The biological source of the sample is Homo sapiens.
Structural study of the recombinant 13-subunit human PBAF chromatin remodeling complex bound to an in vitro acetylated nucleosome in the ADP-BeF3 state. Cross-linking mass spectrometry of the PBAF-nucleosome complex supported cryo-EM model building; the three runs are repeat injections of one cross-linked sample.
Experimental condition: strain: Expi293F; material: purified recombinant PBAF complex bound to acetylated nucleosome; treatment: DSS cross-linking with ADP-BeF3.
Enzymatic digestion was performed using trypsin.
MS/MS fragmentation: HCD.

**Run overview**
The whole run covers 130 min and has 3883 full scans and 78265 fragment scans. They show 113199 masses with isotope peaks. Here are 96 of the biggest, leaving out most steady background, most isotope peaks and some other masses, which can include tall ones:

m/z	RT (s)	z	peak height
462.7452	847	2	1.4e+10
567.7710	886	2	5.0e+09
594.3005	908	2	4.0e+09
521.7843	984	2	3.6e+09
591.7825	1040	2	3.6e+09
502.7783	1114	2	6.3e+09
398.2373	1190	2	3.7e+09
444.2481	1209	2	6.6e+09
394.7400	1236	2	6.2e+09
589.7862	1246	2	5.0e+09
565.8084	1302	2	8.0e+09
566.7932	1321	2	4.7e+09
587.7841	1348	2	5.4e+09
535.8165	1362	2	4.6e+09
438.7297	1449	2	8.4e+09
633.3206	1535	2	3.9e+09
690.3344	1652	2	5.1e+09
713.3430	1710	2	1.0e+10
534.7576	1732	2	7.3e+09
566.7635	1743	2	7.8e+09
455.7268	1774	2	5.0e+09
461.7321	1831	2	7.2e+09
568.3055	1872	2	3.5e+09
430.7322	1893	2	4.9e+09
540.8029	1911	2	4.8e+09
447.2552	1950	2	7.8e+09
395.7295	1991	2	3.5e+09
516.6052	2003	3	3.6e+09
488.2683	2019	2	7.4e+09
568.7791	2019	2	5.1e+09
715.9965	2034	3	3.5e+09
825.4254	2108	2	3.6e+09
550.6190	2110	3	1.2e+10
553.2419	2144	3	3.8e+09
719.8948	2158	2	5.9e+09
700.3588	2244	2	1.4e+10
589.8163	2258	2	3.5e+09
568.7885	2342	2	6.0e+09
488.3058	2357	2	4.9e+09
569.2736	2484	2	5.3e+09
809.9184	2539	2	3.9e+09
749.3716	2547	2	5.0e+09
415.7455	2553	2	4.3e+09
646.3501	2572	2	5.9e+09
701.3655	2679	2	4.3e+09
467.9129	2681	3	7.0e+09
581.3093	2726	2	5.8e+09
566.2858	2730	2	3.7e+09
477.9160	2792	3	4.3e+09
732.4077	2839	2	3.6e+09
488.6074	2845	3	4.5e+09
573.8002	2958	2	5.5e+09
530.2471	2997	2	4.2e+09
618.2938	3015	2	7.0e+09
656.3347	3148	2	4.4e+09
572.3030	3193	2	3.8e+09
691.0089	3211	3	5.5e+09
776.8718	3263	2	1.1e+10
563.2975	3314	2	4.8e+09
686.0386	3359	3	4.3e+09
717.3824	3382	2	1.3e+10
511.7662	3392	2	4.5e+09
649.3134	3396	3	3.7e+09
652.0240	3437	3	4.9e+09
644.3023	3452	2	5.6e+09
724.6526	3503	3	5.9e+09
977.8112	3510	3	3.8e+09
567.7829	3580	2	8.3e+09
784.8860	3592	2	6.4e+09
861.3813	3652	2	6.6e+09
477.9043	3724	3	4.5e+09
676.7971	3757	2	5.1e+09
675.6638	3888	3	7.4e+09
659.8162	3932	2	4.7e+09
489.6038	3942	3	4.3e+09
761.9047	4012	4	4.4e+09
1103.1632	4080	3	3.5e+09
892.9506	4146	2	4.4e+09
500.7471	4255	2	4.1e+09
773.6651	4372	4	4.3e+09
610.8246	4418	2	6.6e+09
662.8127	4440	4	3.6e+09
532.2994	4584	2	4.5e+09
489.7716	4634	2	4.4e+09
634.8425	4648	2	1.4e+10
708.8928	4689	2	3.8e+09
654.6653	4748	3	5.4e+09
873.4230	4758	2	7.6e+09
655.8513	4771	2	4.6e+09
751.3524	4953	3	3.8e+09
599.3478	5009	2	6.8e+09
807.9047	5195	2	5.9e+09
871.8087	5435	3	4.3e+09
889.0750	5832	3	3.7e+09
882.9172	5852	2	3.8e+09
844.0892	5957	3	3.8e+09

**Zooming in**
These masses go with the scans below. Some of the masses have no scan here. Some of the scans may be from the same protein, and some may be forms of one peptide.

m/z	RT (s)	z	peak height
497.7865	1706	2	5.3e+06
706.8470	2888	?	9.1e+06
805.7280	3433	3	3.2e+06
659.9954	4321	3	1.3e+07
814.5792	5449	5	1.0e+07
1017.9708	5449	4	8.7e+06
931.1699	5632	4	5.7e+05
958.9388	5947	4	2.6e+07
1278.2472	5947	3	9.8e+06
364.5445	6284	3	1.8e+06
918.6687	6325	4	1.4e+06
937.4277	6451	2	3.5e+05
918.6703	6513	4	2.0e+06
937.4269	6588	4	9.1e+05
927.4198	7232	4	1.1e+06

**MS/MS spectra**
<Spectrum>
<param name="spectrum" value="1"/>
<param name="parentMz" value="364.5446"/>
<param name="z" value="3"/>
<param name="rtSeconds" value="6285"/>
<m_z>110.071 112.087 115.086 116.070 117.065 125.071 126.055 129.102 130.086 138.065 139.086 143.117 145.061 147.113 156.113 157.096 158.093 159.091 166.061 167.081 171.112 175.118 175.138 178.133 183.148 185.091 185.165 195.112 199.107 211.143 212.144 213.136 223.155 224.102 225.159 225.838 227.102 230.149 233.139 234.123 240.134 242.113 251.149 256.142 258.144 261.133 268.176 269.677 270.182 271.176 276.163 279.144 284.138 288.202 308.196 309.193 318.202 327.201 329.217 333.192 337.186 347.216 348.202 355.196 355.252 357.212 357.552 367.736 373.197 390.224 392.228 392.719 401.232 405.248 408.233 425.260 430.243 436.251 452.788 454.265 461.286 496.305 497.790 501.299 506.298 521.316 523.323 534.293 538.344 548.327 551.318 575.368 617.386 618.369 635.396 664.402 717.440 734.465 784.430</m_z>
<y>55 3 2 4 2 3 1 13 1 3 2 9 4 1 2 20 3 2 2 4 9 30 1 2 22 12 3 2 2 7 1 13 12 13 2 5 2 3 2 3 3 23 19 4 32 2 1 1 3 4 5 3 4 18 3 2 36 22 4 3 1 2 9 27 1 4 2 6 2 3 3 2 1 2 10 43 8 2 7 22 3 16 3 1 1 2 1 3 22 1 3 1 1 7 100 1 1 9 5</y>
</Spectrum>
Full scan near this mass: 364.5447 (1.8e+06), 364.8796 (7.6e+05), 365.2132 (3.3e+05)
Fragment matches: y1 +K 147.113; y2 +W 333.192; y3 +P 430.243; y6 +PEK 784.430; y6++ 392.719; y8++ +PI 497.790; b2 +PP 195.112; b3 +I 308.196; b4 +P 405.248; b5 +E 534.293; y1-H2O 129.102; y1-NH3 130.086; a5 506.298; imm. W 159.091
Candidates:
1. PPIPEKPWK | good, 90%

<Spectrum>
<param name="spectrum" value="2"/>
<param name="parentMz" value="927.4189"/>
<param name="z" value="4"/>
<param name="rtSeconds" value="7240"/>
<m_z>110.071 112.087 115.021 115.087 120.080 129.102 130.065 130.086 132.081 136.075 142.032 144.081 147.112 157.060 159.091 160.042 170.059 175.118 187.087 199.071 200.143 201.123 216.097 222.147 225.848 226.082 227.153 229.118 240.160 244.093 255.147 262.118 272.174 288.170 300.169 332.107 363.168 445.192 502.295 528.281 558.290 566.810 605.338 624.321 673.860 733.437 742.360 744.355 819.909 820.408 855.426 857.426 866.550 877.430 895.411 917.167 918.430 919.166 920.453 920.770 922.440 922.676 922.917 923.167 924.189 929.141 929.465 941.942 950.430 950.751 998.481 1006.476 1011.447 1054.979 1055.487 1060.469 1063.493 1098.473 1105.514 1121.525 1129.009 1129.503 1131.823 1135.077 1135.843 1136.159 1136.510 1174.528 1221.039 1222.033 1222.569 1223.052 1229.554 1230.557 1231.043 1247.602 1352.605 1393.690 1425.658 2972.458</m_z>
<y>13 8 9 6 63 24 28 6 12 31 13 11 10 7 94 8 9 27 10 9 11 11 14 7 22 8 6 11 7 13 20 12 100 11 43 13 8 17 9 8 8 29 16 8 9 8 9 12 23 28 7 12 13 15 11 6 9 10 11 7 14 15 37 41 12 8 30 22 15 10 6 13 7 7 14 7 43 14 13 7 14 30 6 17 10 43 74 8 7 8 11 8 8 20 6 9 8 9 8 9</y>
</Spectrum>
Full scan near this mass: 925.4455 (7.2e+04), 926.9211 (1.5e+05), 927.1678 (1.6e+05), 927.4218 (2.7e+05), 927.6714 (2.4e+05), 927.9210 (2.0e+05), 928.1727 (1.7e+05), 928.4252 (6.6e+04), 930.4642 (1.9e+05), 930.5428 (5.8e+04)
Fragment matches: y1 +R 175.118; y5 605.338; y6 +K 733.437; y8++ +NR 502.295; y9++ +E 566.810; y10++ +D 624.321; y11++ +V 673.860; y13++ +YE 819.909; y14++ +D 877.430; y15++ +E 941.942; y16++ +E 1006.476; y17++ +N 1063.493; y22+++ 950.430; y26+++ 1098.473; y27+++ +L 1136.159; b2 +WI 300.169; b4 +LD 528.281; b6 +TD 744.355; b7 +I 857.426; b10 +FNE 1247.602; y17-NH3++ 1054.979; y19-H2O++ 1221.039; b10-NH3 1230.557; a2 272.174; precursor-H2O++++ 922.676; precursor-NH3++++ 922.917; internal LD-CO 201.123; internal NE-CO 216.097; internal NE-H2O 226.082; internal LD 229.118; internal NE 244.093; internal FN 262.118; internal DTD 332.107; internal LDTD 445.192; imm. R-NH3 112.087; imm. F 120.080; imm. Y 136.075; imm. W 159.091; y13++ isotope 820.408; precursor-NH3++++ isotope 923.167; y17-NH3++ isotope 1055.487
Candidates:
1. WILDTDIFNEWM[+15.9949]NEEDYEVDENRKPVSFR picked at isotope +1 | fair, 65%
2. WILDTDIFN[+0.9840]EW[+15.9949]MNEEDYEVDENRKPVSFR | speculative, 10%
3. WILDTDIFN[+0.9840]EWM[+15.9949]NEEDYEVDENRKPVSFR | speculative, 10%

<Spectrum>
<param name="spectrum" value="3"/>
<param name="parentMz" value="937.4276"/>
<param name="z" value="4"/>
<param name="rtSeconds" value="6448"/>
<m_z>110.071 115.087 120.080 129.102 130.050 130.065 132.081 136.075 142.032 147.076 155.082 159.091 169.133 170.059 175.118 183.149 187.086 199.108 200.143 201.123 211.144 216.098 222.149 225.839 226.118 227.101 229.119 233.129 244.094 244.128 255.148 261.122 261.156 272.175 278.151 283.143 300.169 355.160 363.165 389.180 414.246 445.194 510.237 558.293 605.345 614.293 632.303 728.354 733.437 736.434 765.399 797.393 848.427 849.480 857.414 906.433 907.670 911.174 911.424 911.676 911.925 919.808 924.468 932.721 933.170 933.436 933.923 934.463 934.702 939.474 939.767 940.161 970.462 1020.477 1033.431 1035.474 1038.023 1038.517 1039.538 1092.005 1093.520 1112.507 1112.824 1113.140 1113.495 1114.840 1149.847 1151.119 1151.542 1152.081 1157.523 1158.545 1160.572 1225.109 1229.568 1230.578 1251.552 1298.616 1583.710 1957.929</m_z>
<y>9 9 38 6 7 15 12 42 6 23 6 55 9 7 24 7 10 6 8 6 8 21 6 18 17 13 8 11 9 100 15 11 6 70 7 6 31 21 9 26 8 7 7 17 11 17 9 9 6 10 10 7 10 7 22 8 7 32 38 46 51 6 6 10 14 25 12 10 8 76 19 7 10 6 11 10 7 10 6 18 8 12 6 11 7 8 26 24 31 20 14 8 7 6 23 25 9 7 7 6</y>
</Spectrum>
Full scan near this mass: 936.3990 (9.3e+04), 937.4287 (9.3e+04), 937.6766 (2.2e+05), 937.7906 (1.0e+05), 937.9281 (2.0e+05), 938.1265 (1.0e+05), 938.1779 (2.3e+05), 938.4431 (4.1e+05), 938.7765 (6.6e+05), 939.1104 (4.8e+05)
Fragment matches: y1 +R 175.118; y5 605.345; y6 +K 733.437; y13++ 848.427; y15++ +ED 970.462; y17++ +NE 1092.005; y18++ +M 1157.523; y27+++ 1149.847; b2 +WI 300.169; b26+++ 1113.495; y9-NH3++ 558.293; b10-H2O 1229.568; b10-NH3 1230.578; a2 272.175; precursor-NH3++++ 933.170; internal LDTD 445.194; imm. F 120.080; imm. Y 136.075; imm. W 159.091
Candidates:
1. WILDTDIFNEWMNEEDYE[+57.0215]VDENRKPVSFR | speculative, 15%
2. WILDTDIFNEWMNEEDYEVDE[+57.0215]NRKPVSFR | speculative, 10%
3. WILDTDIFNEWMNEEDYEVD[+57.0215]ENRKPVSFR | speculative, 5%
Localization is not certain.

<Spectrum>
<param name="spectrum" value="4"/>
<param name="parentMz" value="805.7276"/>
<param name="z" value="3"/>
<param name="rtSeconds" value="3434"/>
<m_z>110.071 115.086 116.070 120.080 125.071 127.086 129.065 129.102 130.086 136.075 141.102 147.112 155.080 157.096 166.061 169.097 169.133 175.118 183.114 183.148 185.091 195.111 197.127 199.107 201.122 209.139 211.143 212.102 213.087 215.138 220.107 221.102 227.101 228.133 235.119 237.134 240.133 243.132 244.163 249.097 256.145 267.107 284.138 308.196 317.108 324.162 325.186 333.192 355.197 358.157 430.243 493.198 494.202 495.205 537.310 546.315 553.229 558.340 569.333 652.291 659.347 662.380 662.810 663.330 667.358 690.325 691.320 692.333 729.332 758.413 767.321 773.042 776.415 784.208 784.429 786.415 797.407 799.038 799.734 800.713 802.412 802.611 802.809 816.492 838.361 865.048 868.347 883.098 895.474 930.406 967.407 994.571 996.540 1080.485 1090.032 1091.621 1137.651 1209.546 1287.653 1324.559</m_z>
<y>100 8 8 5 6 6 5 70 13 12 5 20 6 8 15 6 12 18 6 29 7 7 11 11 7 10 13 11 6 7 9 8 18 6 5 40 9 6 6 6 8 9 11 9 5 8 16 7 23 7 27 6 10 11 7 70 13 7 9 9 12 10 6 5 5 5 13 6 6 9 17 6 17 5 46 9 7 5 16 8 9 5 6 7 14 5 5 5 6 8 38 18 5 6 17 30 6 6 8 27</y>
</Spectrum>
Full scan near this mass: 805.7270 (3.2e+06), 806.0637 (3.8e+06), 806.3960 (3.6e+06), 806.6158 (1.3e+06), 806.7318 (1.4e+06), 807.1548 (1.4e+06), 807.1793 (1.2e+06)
Compared with scan 1, the neutral mass is about 1323.55 Da heavier. Shared peaks include scan 1's y1, y2, y3 and y6.
Fragment matches: y1 +K 147.112; y2 +W 333.192; y3 +P 430.243; y4 +K 558.340; y6 +PE 784.429; y8 +PI 994.571; y9 +P 1091.621; y9++ 546.315; y19++ 1090.032; b2 +VH 237.134; b3 +S 324.162; b5 +ND 553.229; b7 +VD 767.321; b8 +A 838.361; b9 +E 967.407; b10 +I 1080.485; b11 +E 1209.546; b12 +D 1324.559; y1-H2O 129.102; y1-NH3 130.086; y9-H2O++ 537.310; y11-H2O++ 659.347; a2 209.139; precursor-H2O+++ 799.734; internal PI-CO 183.148; internal DP-CO 185.091; internal PP 195.111; internal PE-CO 199.107; internal PI 211.143; internal DP 213.087; internal EI-CO 215.138; internal PE 227.101; internal EI 243.132; internal PW-CO 256.145; internal PW 284.138; internal PPI 308.196; internal SND 317.108; internal PEK 355.197; internal IED 358.157; internal PPIPEK 662.380; imm. H 110.071
Candidates:
1. VHSNDVDAEIEDPPIPEKPWK | firm, 99%

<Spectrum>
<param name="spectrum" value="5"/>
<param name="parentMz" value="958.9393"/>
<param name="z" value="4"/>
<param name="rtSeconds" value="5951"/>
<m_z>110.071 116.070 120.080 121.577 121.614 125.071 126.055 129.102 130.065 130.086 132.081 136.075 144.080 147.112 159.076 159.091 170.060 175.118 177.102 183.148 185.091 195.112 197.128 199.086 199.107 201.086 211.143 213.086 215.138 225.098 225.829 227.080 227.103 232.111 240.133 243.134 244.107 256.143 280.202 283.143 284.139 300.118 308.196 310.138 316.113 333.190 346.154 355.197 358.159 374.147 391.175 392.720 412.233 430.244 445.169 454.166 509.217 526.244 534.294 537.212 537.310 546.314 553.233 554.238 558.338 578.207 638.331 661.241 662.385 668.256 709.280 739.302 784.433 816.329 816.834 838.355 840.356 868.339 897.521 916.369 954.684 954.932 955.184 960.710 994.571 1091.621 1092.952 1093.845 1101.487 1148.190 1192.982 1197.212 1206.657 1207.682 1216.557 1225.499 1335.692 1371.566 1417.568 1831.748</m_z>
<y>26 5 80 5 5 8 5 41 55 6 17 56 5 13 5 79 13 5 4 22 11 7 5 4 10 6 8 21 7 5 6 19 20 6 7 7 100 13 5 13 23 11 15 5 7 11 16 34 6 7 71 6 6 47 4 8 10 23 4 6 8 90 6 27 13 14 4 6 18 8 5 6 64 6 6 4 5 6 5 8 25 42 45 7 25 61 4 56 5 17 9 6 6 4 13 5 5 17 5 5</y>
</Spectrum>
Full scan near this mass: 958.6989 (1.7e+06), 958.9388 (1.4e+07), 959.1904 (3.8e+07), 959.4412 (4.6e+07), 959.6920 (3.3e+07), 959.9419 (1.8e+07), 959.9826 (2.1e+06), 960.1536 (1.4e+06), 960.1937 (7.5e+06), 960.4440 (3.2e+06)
Relative to scan 4, this peptide measures about 1417.57 Da heavier. The peaks in common include that scan's y1, y2, y3, y4, y6, y8, y9 and y9++.
Fragment matches: y1 +K 147.112; y2 +W 333.190; y3 +P 430.244; y4 +K 558.338; y6 +PE 784.433; y6++ 392.720; y7 +I 897.521; y8 +P 994.571; y9 +P 1091.621; y9++ 546.314; y10 +D 1206.657; y11 +E 1335.692; y28+++ 1093.845; y29+++ +Y 1148.190; y30+++ +F 1197.212; b2 +WG 244.107; b3 +F 391.175; b4 +Y 554.238; b18++ 1092.952; b20++ +AE 1192.982; b23++ +IED 1371.566; y1-H2O 129.102; y1-NH3 130.086; y3-H2O 412.233; y9-H2O++ 537.310; a4 526.244; precursor-NH3++++ 954.684; internal PI-CO 183.148; internal PD-CO 185.091; internal PP 195.112; internal PE-CO 199.107; internal AE 201.086; internal PI 211.143; internal PD 213.086; internal EI-CO 215.138; internal HS 225.098; internal PE 227.103; internal EI 243.134; internal PW-CO 256.143; internal PW 284.139; internal PDS 300.118; internal PPI 308.196; internal DPP 310.138; internal DAE 316.113; internal PEK 355.197; internal IED 358.159; internal HSND 454.166; internal PPIPE 534.294; internal PDSYD 578.207; internal PEKPW 638.331; internal PPIPEK 662.385; imm. H 110.071; imm. F 120.080; imm. Y 136.075; imm. W 159.091; precursor-NH3++++ isotope 954.932; precursor-NH3++++ 2nd isotope 955.184
Candidates:
1. WGFYPDSYDTWVHSNDVDAEIEDPPIPEKPWK | good, 90%

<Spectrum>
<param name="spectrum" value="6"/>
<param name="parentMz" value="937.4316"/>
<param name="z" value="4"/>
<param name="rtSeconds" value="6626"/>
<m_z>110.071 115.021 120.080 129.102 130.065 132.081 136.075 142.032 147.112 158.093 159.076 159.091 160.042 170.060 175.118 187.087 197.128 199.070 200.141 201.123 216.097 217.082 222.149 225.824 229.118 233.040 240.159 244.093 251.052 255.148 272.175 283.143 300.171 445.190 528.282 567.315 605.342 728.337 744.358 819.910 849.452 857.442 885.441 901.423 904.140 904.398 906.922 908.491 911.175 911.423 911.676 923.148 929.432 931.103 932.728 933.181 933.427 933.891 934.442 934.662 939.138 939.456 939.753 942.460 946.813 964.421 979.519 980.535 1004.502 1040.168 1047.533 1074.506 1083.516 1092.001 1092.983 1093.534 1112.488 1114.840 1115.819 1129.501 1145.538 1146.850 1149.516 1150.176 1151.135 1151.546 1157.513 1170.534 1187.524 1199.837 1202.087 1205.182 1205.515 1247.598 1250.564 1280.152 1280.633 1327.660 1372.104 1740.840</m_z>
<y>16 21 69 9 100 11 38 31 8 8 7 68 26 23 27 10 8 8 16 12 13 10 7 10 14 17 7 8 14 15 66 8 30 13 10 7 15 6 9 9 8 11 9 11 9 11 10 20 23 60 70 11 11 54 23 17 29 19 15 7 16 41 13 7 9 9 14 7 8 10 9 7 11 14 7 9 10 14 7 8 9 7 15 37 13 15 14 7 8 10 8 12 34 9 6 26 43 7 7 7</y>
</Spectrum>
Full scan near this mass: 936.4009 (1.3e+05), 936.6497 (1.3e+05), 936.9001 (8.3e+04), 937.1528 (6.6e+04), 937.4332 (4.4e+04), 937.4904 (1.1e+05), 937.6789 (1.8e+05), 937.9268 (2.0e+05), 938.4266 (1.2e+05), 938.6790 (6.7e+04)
Fragment matches: y1 +R 175.118; y5 605.342; y13++ 819.910; y17++ 1092.001; y17+++ 728.337; y18++ +M 1157.513; y19++ +W 1250.564; y21++ +NE 1372.104; b2 +WI 300.171; b4 +LD 528.282; b6 +TD 744.358; b7 +I 857.442; b8 +F 1004.502; b10 +NE 1247.598; y1-NH3 158.093; a2 272.175; precursor-NH3++++ 933.181; internal LDTD 445.190; imm. F 120.080; imm. Y 136.075; imm. W 159.091; precursor-NH3++++ isotope 933.427
Candidates:
1. WILDTDIFNEWMNEE[+57.0215]DYEVDENRKPVSFR | speculative, 15%
2. WILDTDIFNEWMNE[+57.0215]EDYEVDENRKPVSFR | speculative, 10%
3. WILDTDIFNEWMNEED[+57.0215]YEVDENRKPVSFR | speculative, 10%
Localization is not certain.

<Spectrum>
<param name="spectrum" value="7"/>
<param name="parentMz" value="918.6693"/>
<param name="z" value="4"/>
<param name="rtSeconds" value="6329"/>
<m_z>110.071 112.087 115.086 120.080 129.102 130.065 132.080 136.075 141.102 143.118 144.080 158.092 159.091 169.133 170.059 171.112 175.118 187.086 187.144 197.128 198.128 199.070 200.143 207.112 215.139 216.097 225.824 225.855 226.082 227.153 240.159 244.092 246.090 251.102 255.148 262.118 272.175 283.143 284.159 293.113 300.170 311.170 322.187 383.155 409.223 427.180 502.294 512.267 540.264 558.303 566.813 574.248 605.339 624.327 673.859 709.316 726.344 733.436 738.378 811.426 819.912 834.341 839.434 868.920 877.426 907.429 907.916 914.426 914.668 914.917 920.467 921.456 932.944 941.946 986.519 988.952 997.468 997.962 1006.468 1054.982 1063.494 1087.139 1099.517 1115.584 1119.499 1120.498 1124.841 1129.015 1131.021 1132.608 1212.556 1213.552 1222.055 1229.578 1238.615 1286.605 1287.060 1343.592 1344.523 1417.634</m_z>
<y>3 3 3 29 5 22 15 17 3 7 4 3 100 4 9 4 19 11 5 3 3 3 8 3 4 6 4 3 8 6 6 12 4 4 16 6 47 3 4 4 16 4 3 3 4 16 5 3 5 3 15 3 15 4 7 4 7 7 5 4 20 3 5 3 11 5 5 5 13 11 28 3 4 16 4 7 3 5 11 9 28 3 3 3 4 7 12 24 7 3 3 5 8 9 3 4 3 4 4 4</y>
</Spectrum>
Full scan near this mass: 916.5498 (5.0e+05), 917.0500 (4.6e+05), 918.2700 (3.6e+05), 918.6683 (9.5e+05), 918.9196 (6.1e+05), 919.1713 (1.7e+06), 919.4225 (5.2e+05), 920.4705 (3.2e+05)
Fragment matches: y1 +R 175.118; y2 +F 322.187; y3 +S 409.223; y5 +PV 605.339; y6 +K 733.436; y8++ +NR 502.294; y9 +E 1132.608; y9++ 566.813; y10++ +D 624.327; y11++ +V 673.859; y12++ +E 738.378; y13++ +Y 819.912; y14++ +D 877.426; y15++ +E 941.946; y16++ +E 1006.468; y17++ +N 1063.494; y18++ +M 1129.015; y19++ +W 1222.055; y21++ +NE 1343.592; y26+++ 1087.139; y27+++ +L 1124.841; b2 +WI 300.170; b6 726.344; b7 +I 839.434; b10 +FNE 1229.578; y1-NH3 158.092; y9-NH3 1115.584; y9-NH3++ 558.303; y14-NH3++ 868.920; y15-H2O++ 932.944; y16-H2O++ 997.468; y16-NH3++ 997.962; y17-NH3++ 1054.982; y18-NH3++ 1120.498; b10-NH3 1212.556; a2 272.175; internal PV-CO 169.133; internal PV 197.128; internal D[-18.0106]T 199.070; internal NE-CO 216.097; internal NE-H2O 226.082; internal NE 244.092; internal MN 246.090; internal FN 262.118; internal PVS 284.159; internal YE 293.113; internal LD[-18.0106]TD 427.180; imm. R-NH3 112.087; imm. F 120.080; imm. Y 136.075; imm. W 159.091
Candidates:
1. WILD[-18.0106]TDIFNEWMNEEDYEVDENRKPVSFR | speculative, 30%
2. WILDTD[-18.0106]IFNEWMNEEDYEVDENRKPVSFR | speculative, 30%
3. WILDT[-18.0106]DIFNEWMNEEDYEVDENRKPVSFR | speculative, 25%
Localization is not certain.

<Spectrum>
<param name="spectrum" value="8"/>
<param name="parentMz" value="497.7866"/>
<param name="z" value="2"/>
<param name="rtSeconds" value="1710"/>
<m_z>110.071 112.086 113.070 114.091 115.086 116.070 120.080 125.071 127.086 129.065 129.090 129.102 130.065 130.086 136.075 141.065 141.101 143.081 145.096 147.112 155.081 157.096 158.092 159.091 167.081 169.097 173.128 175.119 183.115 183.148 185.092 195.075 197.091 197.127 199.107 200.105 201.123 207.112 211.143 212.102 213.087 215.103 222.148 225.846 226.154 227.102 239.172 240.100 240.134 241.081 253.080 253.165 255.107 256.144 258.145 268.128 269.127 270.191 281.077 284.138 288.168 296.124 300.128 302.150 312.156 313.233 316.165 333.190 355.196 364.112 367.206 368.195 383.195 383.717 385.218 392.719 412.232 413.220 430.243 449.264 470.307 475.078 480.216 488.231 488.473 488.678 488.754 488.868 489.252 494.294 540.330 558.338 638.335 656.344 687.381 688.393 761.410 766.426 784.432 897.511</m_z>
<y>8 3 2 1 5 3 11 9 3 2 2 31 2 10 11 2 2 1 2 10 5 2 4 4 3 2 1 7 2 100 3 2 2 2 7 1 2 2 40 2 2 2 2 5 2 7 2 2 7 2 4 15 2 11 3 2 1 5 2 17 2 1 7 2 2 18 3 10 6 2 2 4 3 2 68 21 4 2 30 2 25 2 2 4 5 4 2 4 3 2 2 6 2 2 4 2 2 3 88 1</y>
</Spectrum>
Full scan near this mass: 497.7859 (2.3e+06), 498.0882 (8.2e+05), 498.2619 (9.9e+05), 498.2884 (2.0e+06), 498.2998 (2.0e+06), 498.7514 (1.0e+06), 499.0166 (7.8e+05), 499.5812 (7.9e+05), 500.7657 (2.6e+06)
Relative to scan 1, this peptide measures about 97.05 Da lighter. Shared peaks include scan 1's y1, y2, y3, y6 and y6++. Moved by the same mass, divided by the ion's charge: that scan's b3 to 211.143 (b2 here), y8++ to 449.264 (y7++ here).
Fragment matches: y1 +K 147.112; y2 +W 333.190; y3 +P 430.243; y4 +K 558.338; y5 +E 687.381; y6 +P 784.432; y6++ 392.719; y7 +I 897.511; y7++ 449.264; b2 +PI 211.143; y1-H2O 129.102; y1-NH3 130.086; y2-NH3 316.165; y3-H2O 412.232; y3-NH3 413.220; y4-H2O 540.330; y6-H2O 766.426; y6-H2O++ 383.717; a2 183.148; internal PE-CO 199.107; internal KP 226.154; internal PE 227.102; internal EK-H2O 240.134; internal PW-CO 256.144; internal EK 258.145; internal PW 284.138; internal PEK 355.196; imm. W 159.091
Candidates:
1. PIPEKPWK | firm, 99%

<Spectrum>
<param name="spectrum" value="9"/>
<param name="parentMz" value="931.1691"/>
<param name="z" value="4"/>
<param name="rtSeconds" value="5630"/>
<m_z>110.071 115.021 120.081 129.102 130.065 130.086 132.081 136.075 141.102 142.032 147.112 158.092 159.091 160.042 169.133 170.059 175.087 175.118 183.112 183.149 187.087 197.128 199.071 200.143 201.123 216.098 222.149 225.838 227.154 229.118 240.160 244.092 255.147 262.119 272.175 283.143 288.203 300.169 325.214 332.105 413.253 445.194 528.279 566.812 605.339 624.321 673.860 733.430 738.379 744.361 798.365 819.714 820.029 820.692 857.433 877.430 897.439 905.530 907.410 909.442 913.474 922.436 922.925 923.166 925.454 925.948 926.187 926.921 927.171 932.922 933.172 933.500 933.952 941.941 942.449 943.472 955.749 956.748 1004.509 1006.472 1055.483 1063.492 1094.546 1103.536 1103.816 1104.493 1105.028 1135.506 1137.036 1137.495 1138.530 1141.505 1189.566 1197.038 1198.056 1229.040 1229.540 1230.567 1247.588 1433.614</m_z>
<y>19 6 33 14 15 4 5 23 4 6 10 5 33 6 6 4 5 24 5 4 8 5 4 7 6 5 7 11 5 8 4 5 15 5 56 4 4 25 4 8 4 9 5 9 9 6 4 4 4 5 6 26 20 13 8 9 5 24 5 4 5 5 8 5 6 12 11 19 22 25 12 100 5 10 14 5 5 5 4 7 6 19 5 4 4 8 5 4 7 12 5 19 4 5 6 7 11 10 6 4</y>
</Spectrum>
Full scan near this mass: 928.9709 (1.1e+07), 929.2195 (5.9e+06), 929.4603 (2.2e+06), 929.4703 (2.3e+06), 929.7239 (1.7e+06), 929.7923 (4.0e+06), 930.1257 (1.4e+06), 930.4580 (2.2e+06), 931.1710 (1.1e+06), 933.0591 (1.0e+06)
Fragment matches: y1 +R 175.118; y5 605.339; y6 +K 733.430; y9++ +ENR 566.812; y10++ +D 624.321; y11++ +V 673.860; y12++ +E 738.379; y14++ +DY 877.430; y15++ +E 941.941; y16++ +E 1006.472; y17++ +N 1063.492; y22+++ 955.749; y26+++ 1103.816; y27+++ +L 1141.505; b2 +WI 300.169; b3 +L 413.253; b4 +D 528.279; b6 +TD 744.361; b7 +I 857.433; b8 +F 1004.509; b10 +NE 1247.588; y1-NH3 158.092; y19-H2O++ 1229.040; y19-NH3++ 1229.540; b10-NH3 1230.567; a2 272.175; precursor-NH3++++ 926.921; internal DTD 332.105; internal LDTD 445.194; imm. F 120.081; imm. Y 136.075; imm. W 159.091; precursor-NH3++++ isotope 927.171; y15++ isotope 942.449
Candidates:
1. WILDTDIFNEW[+31.9898]MNEEDYEVDENRKPVSFR | fair, 70%
2. WILDTDIFNEWM[+31.9898]NEEDYEVDENRKPVSFR | speculative, 20%
Localization is not certain.

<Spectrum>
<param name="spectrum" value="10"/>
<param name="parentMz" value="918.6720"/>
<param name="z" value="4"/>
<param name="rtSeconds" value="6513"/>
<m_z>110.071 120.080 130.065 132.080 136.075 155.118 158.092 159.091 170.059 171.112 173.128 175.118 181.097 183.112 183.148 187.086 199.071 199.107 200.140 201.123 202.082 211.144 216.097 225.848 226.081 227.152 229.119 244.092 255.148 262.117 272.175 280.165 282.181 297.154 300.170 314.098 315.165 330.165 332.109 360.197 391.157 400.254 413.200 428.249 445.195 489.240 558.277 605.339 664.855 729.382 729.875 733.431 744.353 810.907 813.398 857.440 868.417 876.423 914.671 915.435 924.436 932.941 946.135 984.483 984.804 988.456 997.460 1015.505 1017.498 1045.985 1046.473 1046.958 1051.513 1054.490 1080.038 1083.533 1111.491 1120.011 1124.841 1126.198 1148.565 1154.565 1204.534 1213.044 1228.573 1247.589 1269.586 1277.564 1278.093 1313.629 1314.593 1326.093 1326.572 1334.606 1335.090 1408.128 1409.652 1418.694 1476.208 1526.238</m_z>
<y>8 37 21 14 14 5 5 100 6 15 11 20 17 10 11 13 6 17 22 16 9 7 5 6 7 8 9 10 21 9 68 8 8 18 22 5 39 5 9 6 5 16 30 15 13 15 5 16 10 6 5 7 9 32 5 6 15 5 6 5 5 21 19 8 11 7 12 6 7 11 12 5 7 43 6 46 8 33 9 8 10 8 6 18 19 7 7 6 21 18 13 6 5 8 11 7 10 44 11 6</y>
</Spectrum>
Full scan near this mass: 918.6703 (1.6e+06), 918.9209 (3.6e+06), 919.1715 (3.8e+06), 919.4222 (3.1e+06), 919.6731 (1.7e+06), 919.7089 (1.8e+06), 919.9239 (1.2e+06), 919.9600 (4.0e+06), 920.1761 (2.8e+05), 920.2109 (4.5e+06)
Fragment matches: y1 +R 175.118; y5 605.339; y6 +K 733.431; y11++ 664.855; y12++ +E 729.382; y13++ +Y 810.907; y14++ +D 868.417; y15++ +E 932.941; y16++ +E 997.460; y17++ +N 1054.490; y18++ +M 1120.011; y19++ +W 1213.044; y20++ +E 1277.564; y22++ +FN 1408.128; y27+++ 1124.841; b2 +WI 300.170; b6 744.353; b7 +I 857.440; b10 +FNE 1247.589; y1-NH3 158.092; y15-NH3++ 924.436; y16-H2O++ 988.456; y18-NH3++ 1111.491; y19-NH3++ 1204.534; a2 272.175; internal LD-CO 201.123; internal NE-CO 216.097; internal NE-H2O 226.081; internal LD 229.119; internal NE 244.092; internal FN 262.117; internal DTD-H2O 314.098; internal LDT 330.165; internal DTD 332.109; internal FNE 391.157; internal LDTD 445.195; imm. F 120.080; imm. Y 136.075; imm. W 159.091
Candidates:
1. WILDTDIFNEWMNEEDYEVD[-18.0106]ENRKPVSFR | tentative, 60%
2. WILDTDIFNEWMNEEDYEVDE[-18.0106]NRKPVSFR | speculative, 25%
Localization is not certain.

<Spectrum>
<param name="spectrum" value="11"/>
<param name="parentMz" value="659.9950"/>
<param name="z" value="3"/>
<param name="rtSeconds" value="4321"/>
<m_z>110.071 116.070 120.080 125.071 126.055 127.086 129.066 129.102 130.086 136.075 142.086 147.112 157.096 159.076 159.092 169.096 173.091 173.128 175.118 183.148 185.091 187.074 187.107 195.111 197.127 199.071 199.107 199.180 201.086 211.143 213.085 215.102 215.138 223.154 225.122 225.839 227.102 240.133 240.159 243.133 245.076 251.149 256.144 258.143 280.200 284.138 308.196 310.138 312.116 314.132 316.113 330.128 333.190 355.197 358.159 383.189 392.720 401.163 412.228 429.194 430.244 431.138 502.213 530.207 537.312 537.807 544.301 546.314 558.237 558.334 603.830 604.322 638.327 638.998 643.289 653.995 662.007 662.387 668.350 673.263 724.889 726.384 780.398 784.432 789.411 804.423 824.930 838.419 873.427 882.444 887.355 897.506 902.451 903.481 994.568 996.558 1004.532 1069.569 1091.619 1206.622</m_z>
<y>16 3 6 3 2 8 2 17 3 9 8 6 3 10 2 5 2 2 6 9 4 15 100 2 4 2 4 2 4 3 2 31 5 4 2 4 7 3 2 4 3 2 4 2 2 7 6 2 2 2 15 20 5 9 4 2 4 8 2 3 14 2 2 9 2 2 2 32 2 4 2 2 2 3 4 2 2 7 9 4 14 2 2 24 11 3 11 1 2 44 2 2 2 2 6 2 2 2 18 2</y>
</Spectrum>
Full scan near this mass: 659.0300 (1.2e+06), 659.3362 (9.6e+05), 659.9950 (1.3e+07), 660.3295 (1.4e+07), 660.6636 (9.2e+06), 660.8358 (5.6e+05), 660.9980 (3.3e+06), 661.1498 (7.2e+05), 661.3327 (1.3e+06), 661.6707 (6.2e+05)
Compared with scan 4, the neutral mass is about 437.20 Da lighter. The peaks in common include scan 4's y1, y2, y3, y4, y6, y8, y9 and y9++. Shifted by that mass: that scan's b7 to 330.128 (b3 here), b8 to 401.163 (b4 here), b9 to 530.207 (b5 here), b10 to 643.289 (b6 here), b12 to 887.355 (b8 here).
Fragment matches: y1 +K 147.112; y2 +W 333.190; y3 +P 430.244; y4 +K 558.334; y6 +PE 784.432; y6++ 392.720; y8 +PI 994.568; y9 +P 1091.619; y9++ 546.314; y10++ +D 603.830; y11++ +E 668.350; y12++ +I 724.889; y13++ +E 789.411; y14++ +A 824.930; y15++ +D 882.444; b2 +DV 215.102; b3 +D 330.128; b4 +A 401.163; b5 +E 530.207; b6 +I 643.289; b8 +ED 887.355; y1-H2O 129.102; y1-NH3 130.086; y9-H2O++ 537.312; b3-H2O 312.116; a2 187.107; a5 502.213; precursor-H2O+++ 653.995; internal AE-CO 173.091; internal PI-CO 183.148; internal DP-CO 185.091; internal PP 195.111; internal PE-CO 199.107; internal AE 201.086; internal PI 211.143; internal DP 213.085; internal EI-CO 215.138; internal EI-H2O 225.122; internal PE 227.102; internal EK-H2O 240.133; internal EI 243.133; internal ED 245.076; internal PW-CO 256.144; internal EK 258.143; internal PW 284.138; internal PPI 308.196; internal DPP 310.138; internal DAE 316.113; internal PEK 355.197; internal IED 358.159; internal DAEI 429.194; internal PEKPW 638.327; internal PPIPEK 662.387; imm. W 159.092
Candidates:
1. DVDAEIEDPPIPEKPWK | firm, 99%

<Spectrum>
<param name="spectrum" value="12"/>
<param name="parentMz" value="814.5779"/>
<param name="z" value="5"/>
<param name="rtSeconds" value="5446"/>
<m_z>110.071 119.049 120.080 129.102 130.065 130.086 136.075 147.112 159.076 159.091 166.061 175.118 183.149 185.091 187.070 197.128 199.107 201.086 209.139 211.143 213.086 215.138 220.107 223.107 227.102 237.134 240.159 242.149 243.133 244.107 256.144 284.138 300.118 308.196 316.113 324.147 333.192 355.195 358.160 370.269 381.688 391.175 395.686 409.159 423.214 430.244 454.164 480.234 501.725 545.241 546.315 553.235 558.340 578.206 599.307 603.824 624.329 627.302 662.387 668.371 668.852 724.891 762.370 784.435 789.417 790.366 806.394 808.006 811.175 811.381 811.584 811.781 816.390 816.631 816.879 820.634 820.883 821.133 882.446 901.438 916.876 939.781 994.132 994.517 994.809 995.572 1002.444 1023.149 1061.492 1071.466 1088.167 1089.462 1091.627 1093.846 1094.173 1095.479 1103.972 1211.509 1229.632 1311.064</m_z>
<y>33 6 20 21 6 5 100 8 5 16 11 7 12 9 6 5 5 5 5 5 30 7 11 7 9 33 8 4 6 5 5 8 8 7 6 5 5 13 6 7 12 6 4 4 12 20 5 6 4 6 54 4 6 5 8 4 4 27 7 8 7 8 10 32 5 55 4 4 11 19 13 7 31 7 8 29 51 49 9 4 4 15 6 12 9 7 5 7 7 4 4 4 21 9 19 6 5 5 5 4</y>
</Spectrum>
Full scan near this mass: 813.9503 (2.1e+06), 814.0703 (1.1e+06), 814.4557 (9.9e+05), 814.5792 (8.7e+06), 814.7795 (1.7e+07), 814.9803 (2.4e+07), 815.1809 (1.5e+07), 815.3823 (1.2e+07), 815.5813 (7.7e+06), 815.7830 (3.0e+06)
Compared with scan 5, this peptide measures about 236.13 Da heavier. Recurring here: scan 5's y1, y2, y3, y4, y6, y9, y9++ and y28+++. Moved by the same mass, divided by the ion's charge: that scan's b2 to 480.234 (b4 here), b3 to 627.302 (b5 here), b4 to 790.366 (b6 here), b20++ to 1311.064 (b22++ here).
Fragment matches: y1 +K 147.112; y2 +W 333.192; y3 +P 430.244; y4 +K 558.340; y6 +PE 784.435; y9 +PPI 1091.627; y9++ 546.315; y10++ +D 603.824; y12++ +IE 724.891; y13++ +E 789.417; y15++ +DA 882.446; y23+++ 901.438; y24+++ +D 939.781; y25+++ +Y 994.132; y26+++ +S 1023.149; y27+++ +D 1061.492; y28+++ +P 1093.846; b2 +VH 237.134; b3 +W 423.214; b4 +G 480.234; b5 +F 627.302; b6 +Y 790.366; b6++ 395.686; b8 +PD 1002.444; b8++ 501.725; b9++ +S 545.241; b18++ 1103.972; b22++ 1311.064; y1-H2O 129.102; y1-NH3 130.086; b9-H2O 1071.466; a2 209.139; a5 599.307; a6 762.370; precursor-NH3^5 811.175; internal DA-CO 159.076; internal PI-CO 183.149; internal PD-CO 185.091; internal DA 187.070; internal PE-CO 199.107; internal AE 201.086; internal PI 211.143; internal PD 213.086; internal EI-CO 215.138; internal PE 227.102; internal EI 243.133; internal WG 244.107; internal PW-CO 256.144; internal PW 284.138; internal PDS 300.118; internal PPI 308.196; internal DAE 316.113; internal HW 324.147; internal PEK 355.195; internal IED 358.160; internal WGF 391.175; internal HSND 454.164; internal PDSYD 578.206; internal PPIPEK 662.387; imm. H 110.071; imm. F 120.080; imm. Y 136.075; imm. W 159.091; precursor-NH3^5 isotope 811.381; precursor-NH3^5 2nd isotope 811.584; precursor-NH3^5 3rd isotope 811.781; y28+++ isotope 1094.173
Candidates:
1. VHWGFYPDSYDTWVHSNDVDAEIEDPPIPEKPWK | firm, 99%

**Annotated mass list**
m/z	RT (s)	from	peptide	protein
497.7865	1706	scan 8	PIPEKPWK	SMARCC1
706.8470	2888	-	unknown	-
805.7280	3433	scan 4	VHSNDVDAEIEDPPIPEKPWK	SMARCC1
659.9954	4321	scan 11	DVDAEIEDPPIPEKPWK	SMARCC1
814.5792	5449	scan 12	VHWGFYPDSYDTWVHSNDVDAEIEDPPIPEKPWK	SMARCC1
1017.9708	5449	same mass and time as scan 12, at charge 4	VHWGFYPDSYDTWVHSNDVDAEIEDPPIPEKPWK	SMARCC1
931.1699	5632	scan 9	WILDTDIFNEW[+31.9898]MNEEDYEVDENRKPVSFR (site uncertain)	SMARCC1
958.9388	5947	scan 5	WGFYPDSYDTWVHSNDVDAEIEDPPIPEKPWK	SMARCC1
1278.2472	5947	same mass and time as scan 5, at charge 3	WGFYPDSYDTWVHSNDVDAEIEDPPIPEKPWK	SMARCC1
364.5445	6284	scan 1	PPIPEKPWK	SMARCC1
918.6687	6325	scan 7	WILD[-18.0106]TDIFNEWMNEEDYEVDENRKPVSFR (site uncertain)	SMARCC1
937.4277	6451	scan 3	WILDTDIFNEWMNEEDYE[+57.0215]VDENRKPVSFR (only a guess)	SMARCC1, if the peptide is right
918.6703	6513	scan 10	WILDTDIFNEWMNEEDYEVD[-18.0106]ENRKPVSFR (site uncertain)	SMARCC1
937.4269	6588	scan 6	WILDTDIFNEWMNEE[+57.0215]DYEVDENRKPVSFR (only a guess)	SMARCC1, if the peptide is right
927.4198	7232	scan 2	WILDTDIFNEWM[+15.9949]NEEDYEVDENRKPVSFR picked at isotope +1 (modification uncertain)	SMARCC1

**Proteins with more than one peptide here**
- Scans 1, 2, 4, 5, 7, 8, 9, 10, 11 and 12: 7 peptides of SWI/SNF complex subunit SMARCC1 (SMARCC1, Q92922). These scans cover residues 231-264 and 269-297 of its 1105 residues. Scans 3 and 6 may belong here too.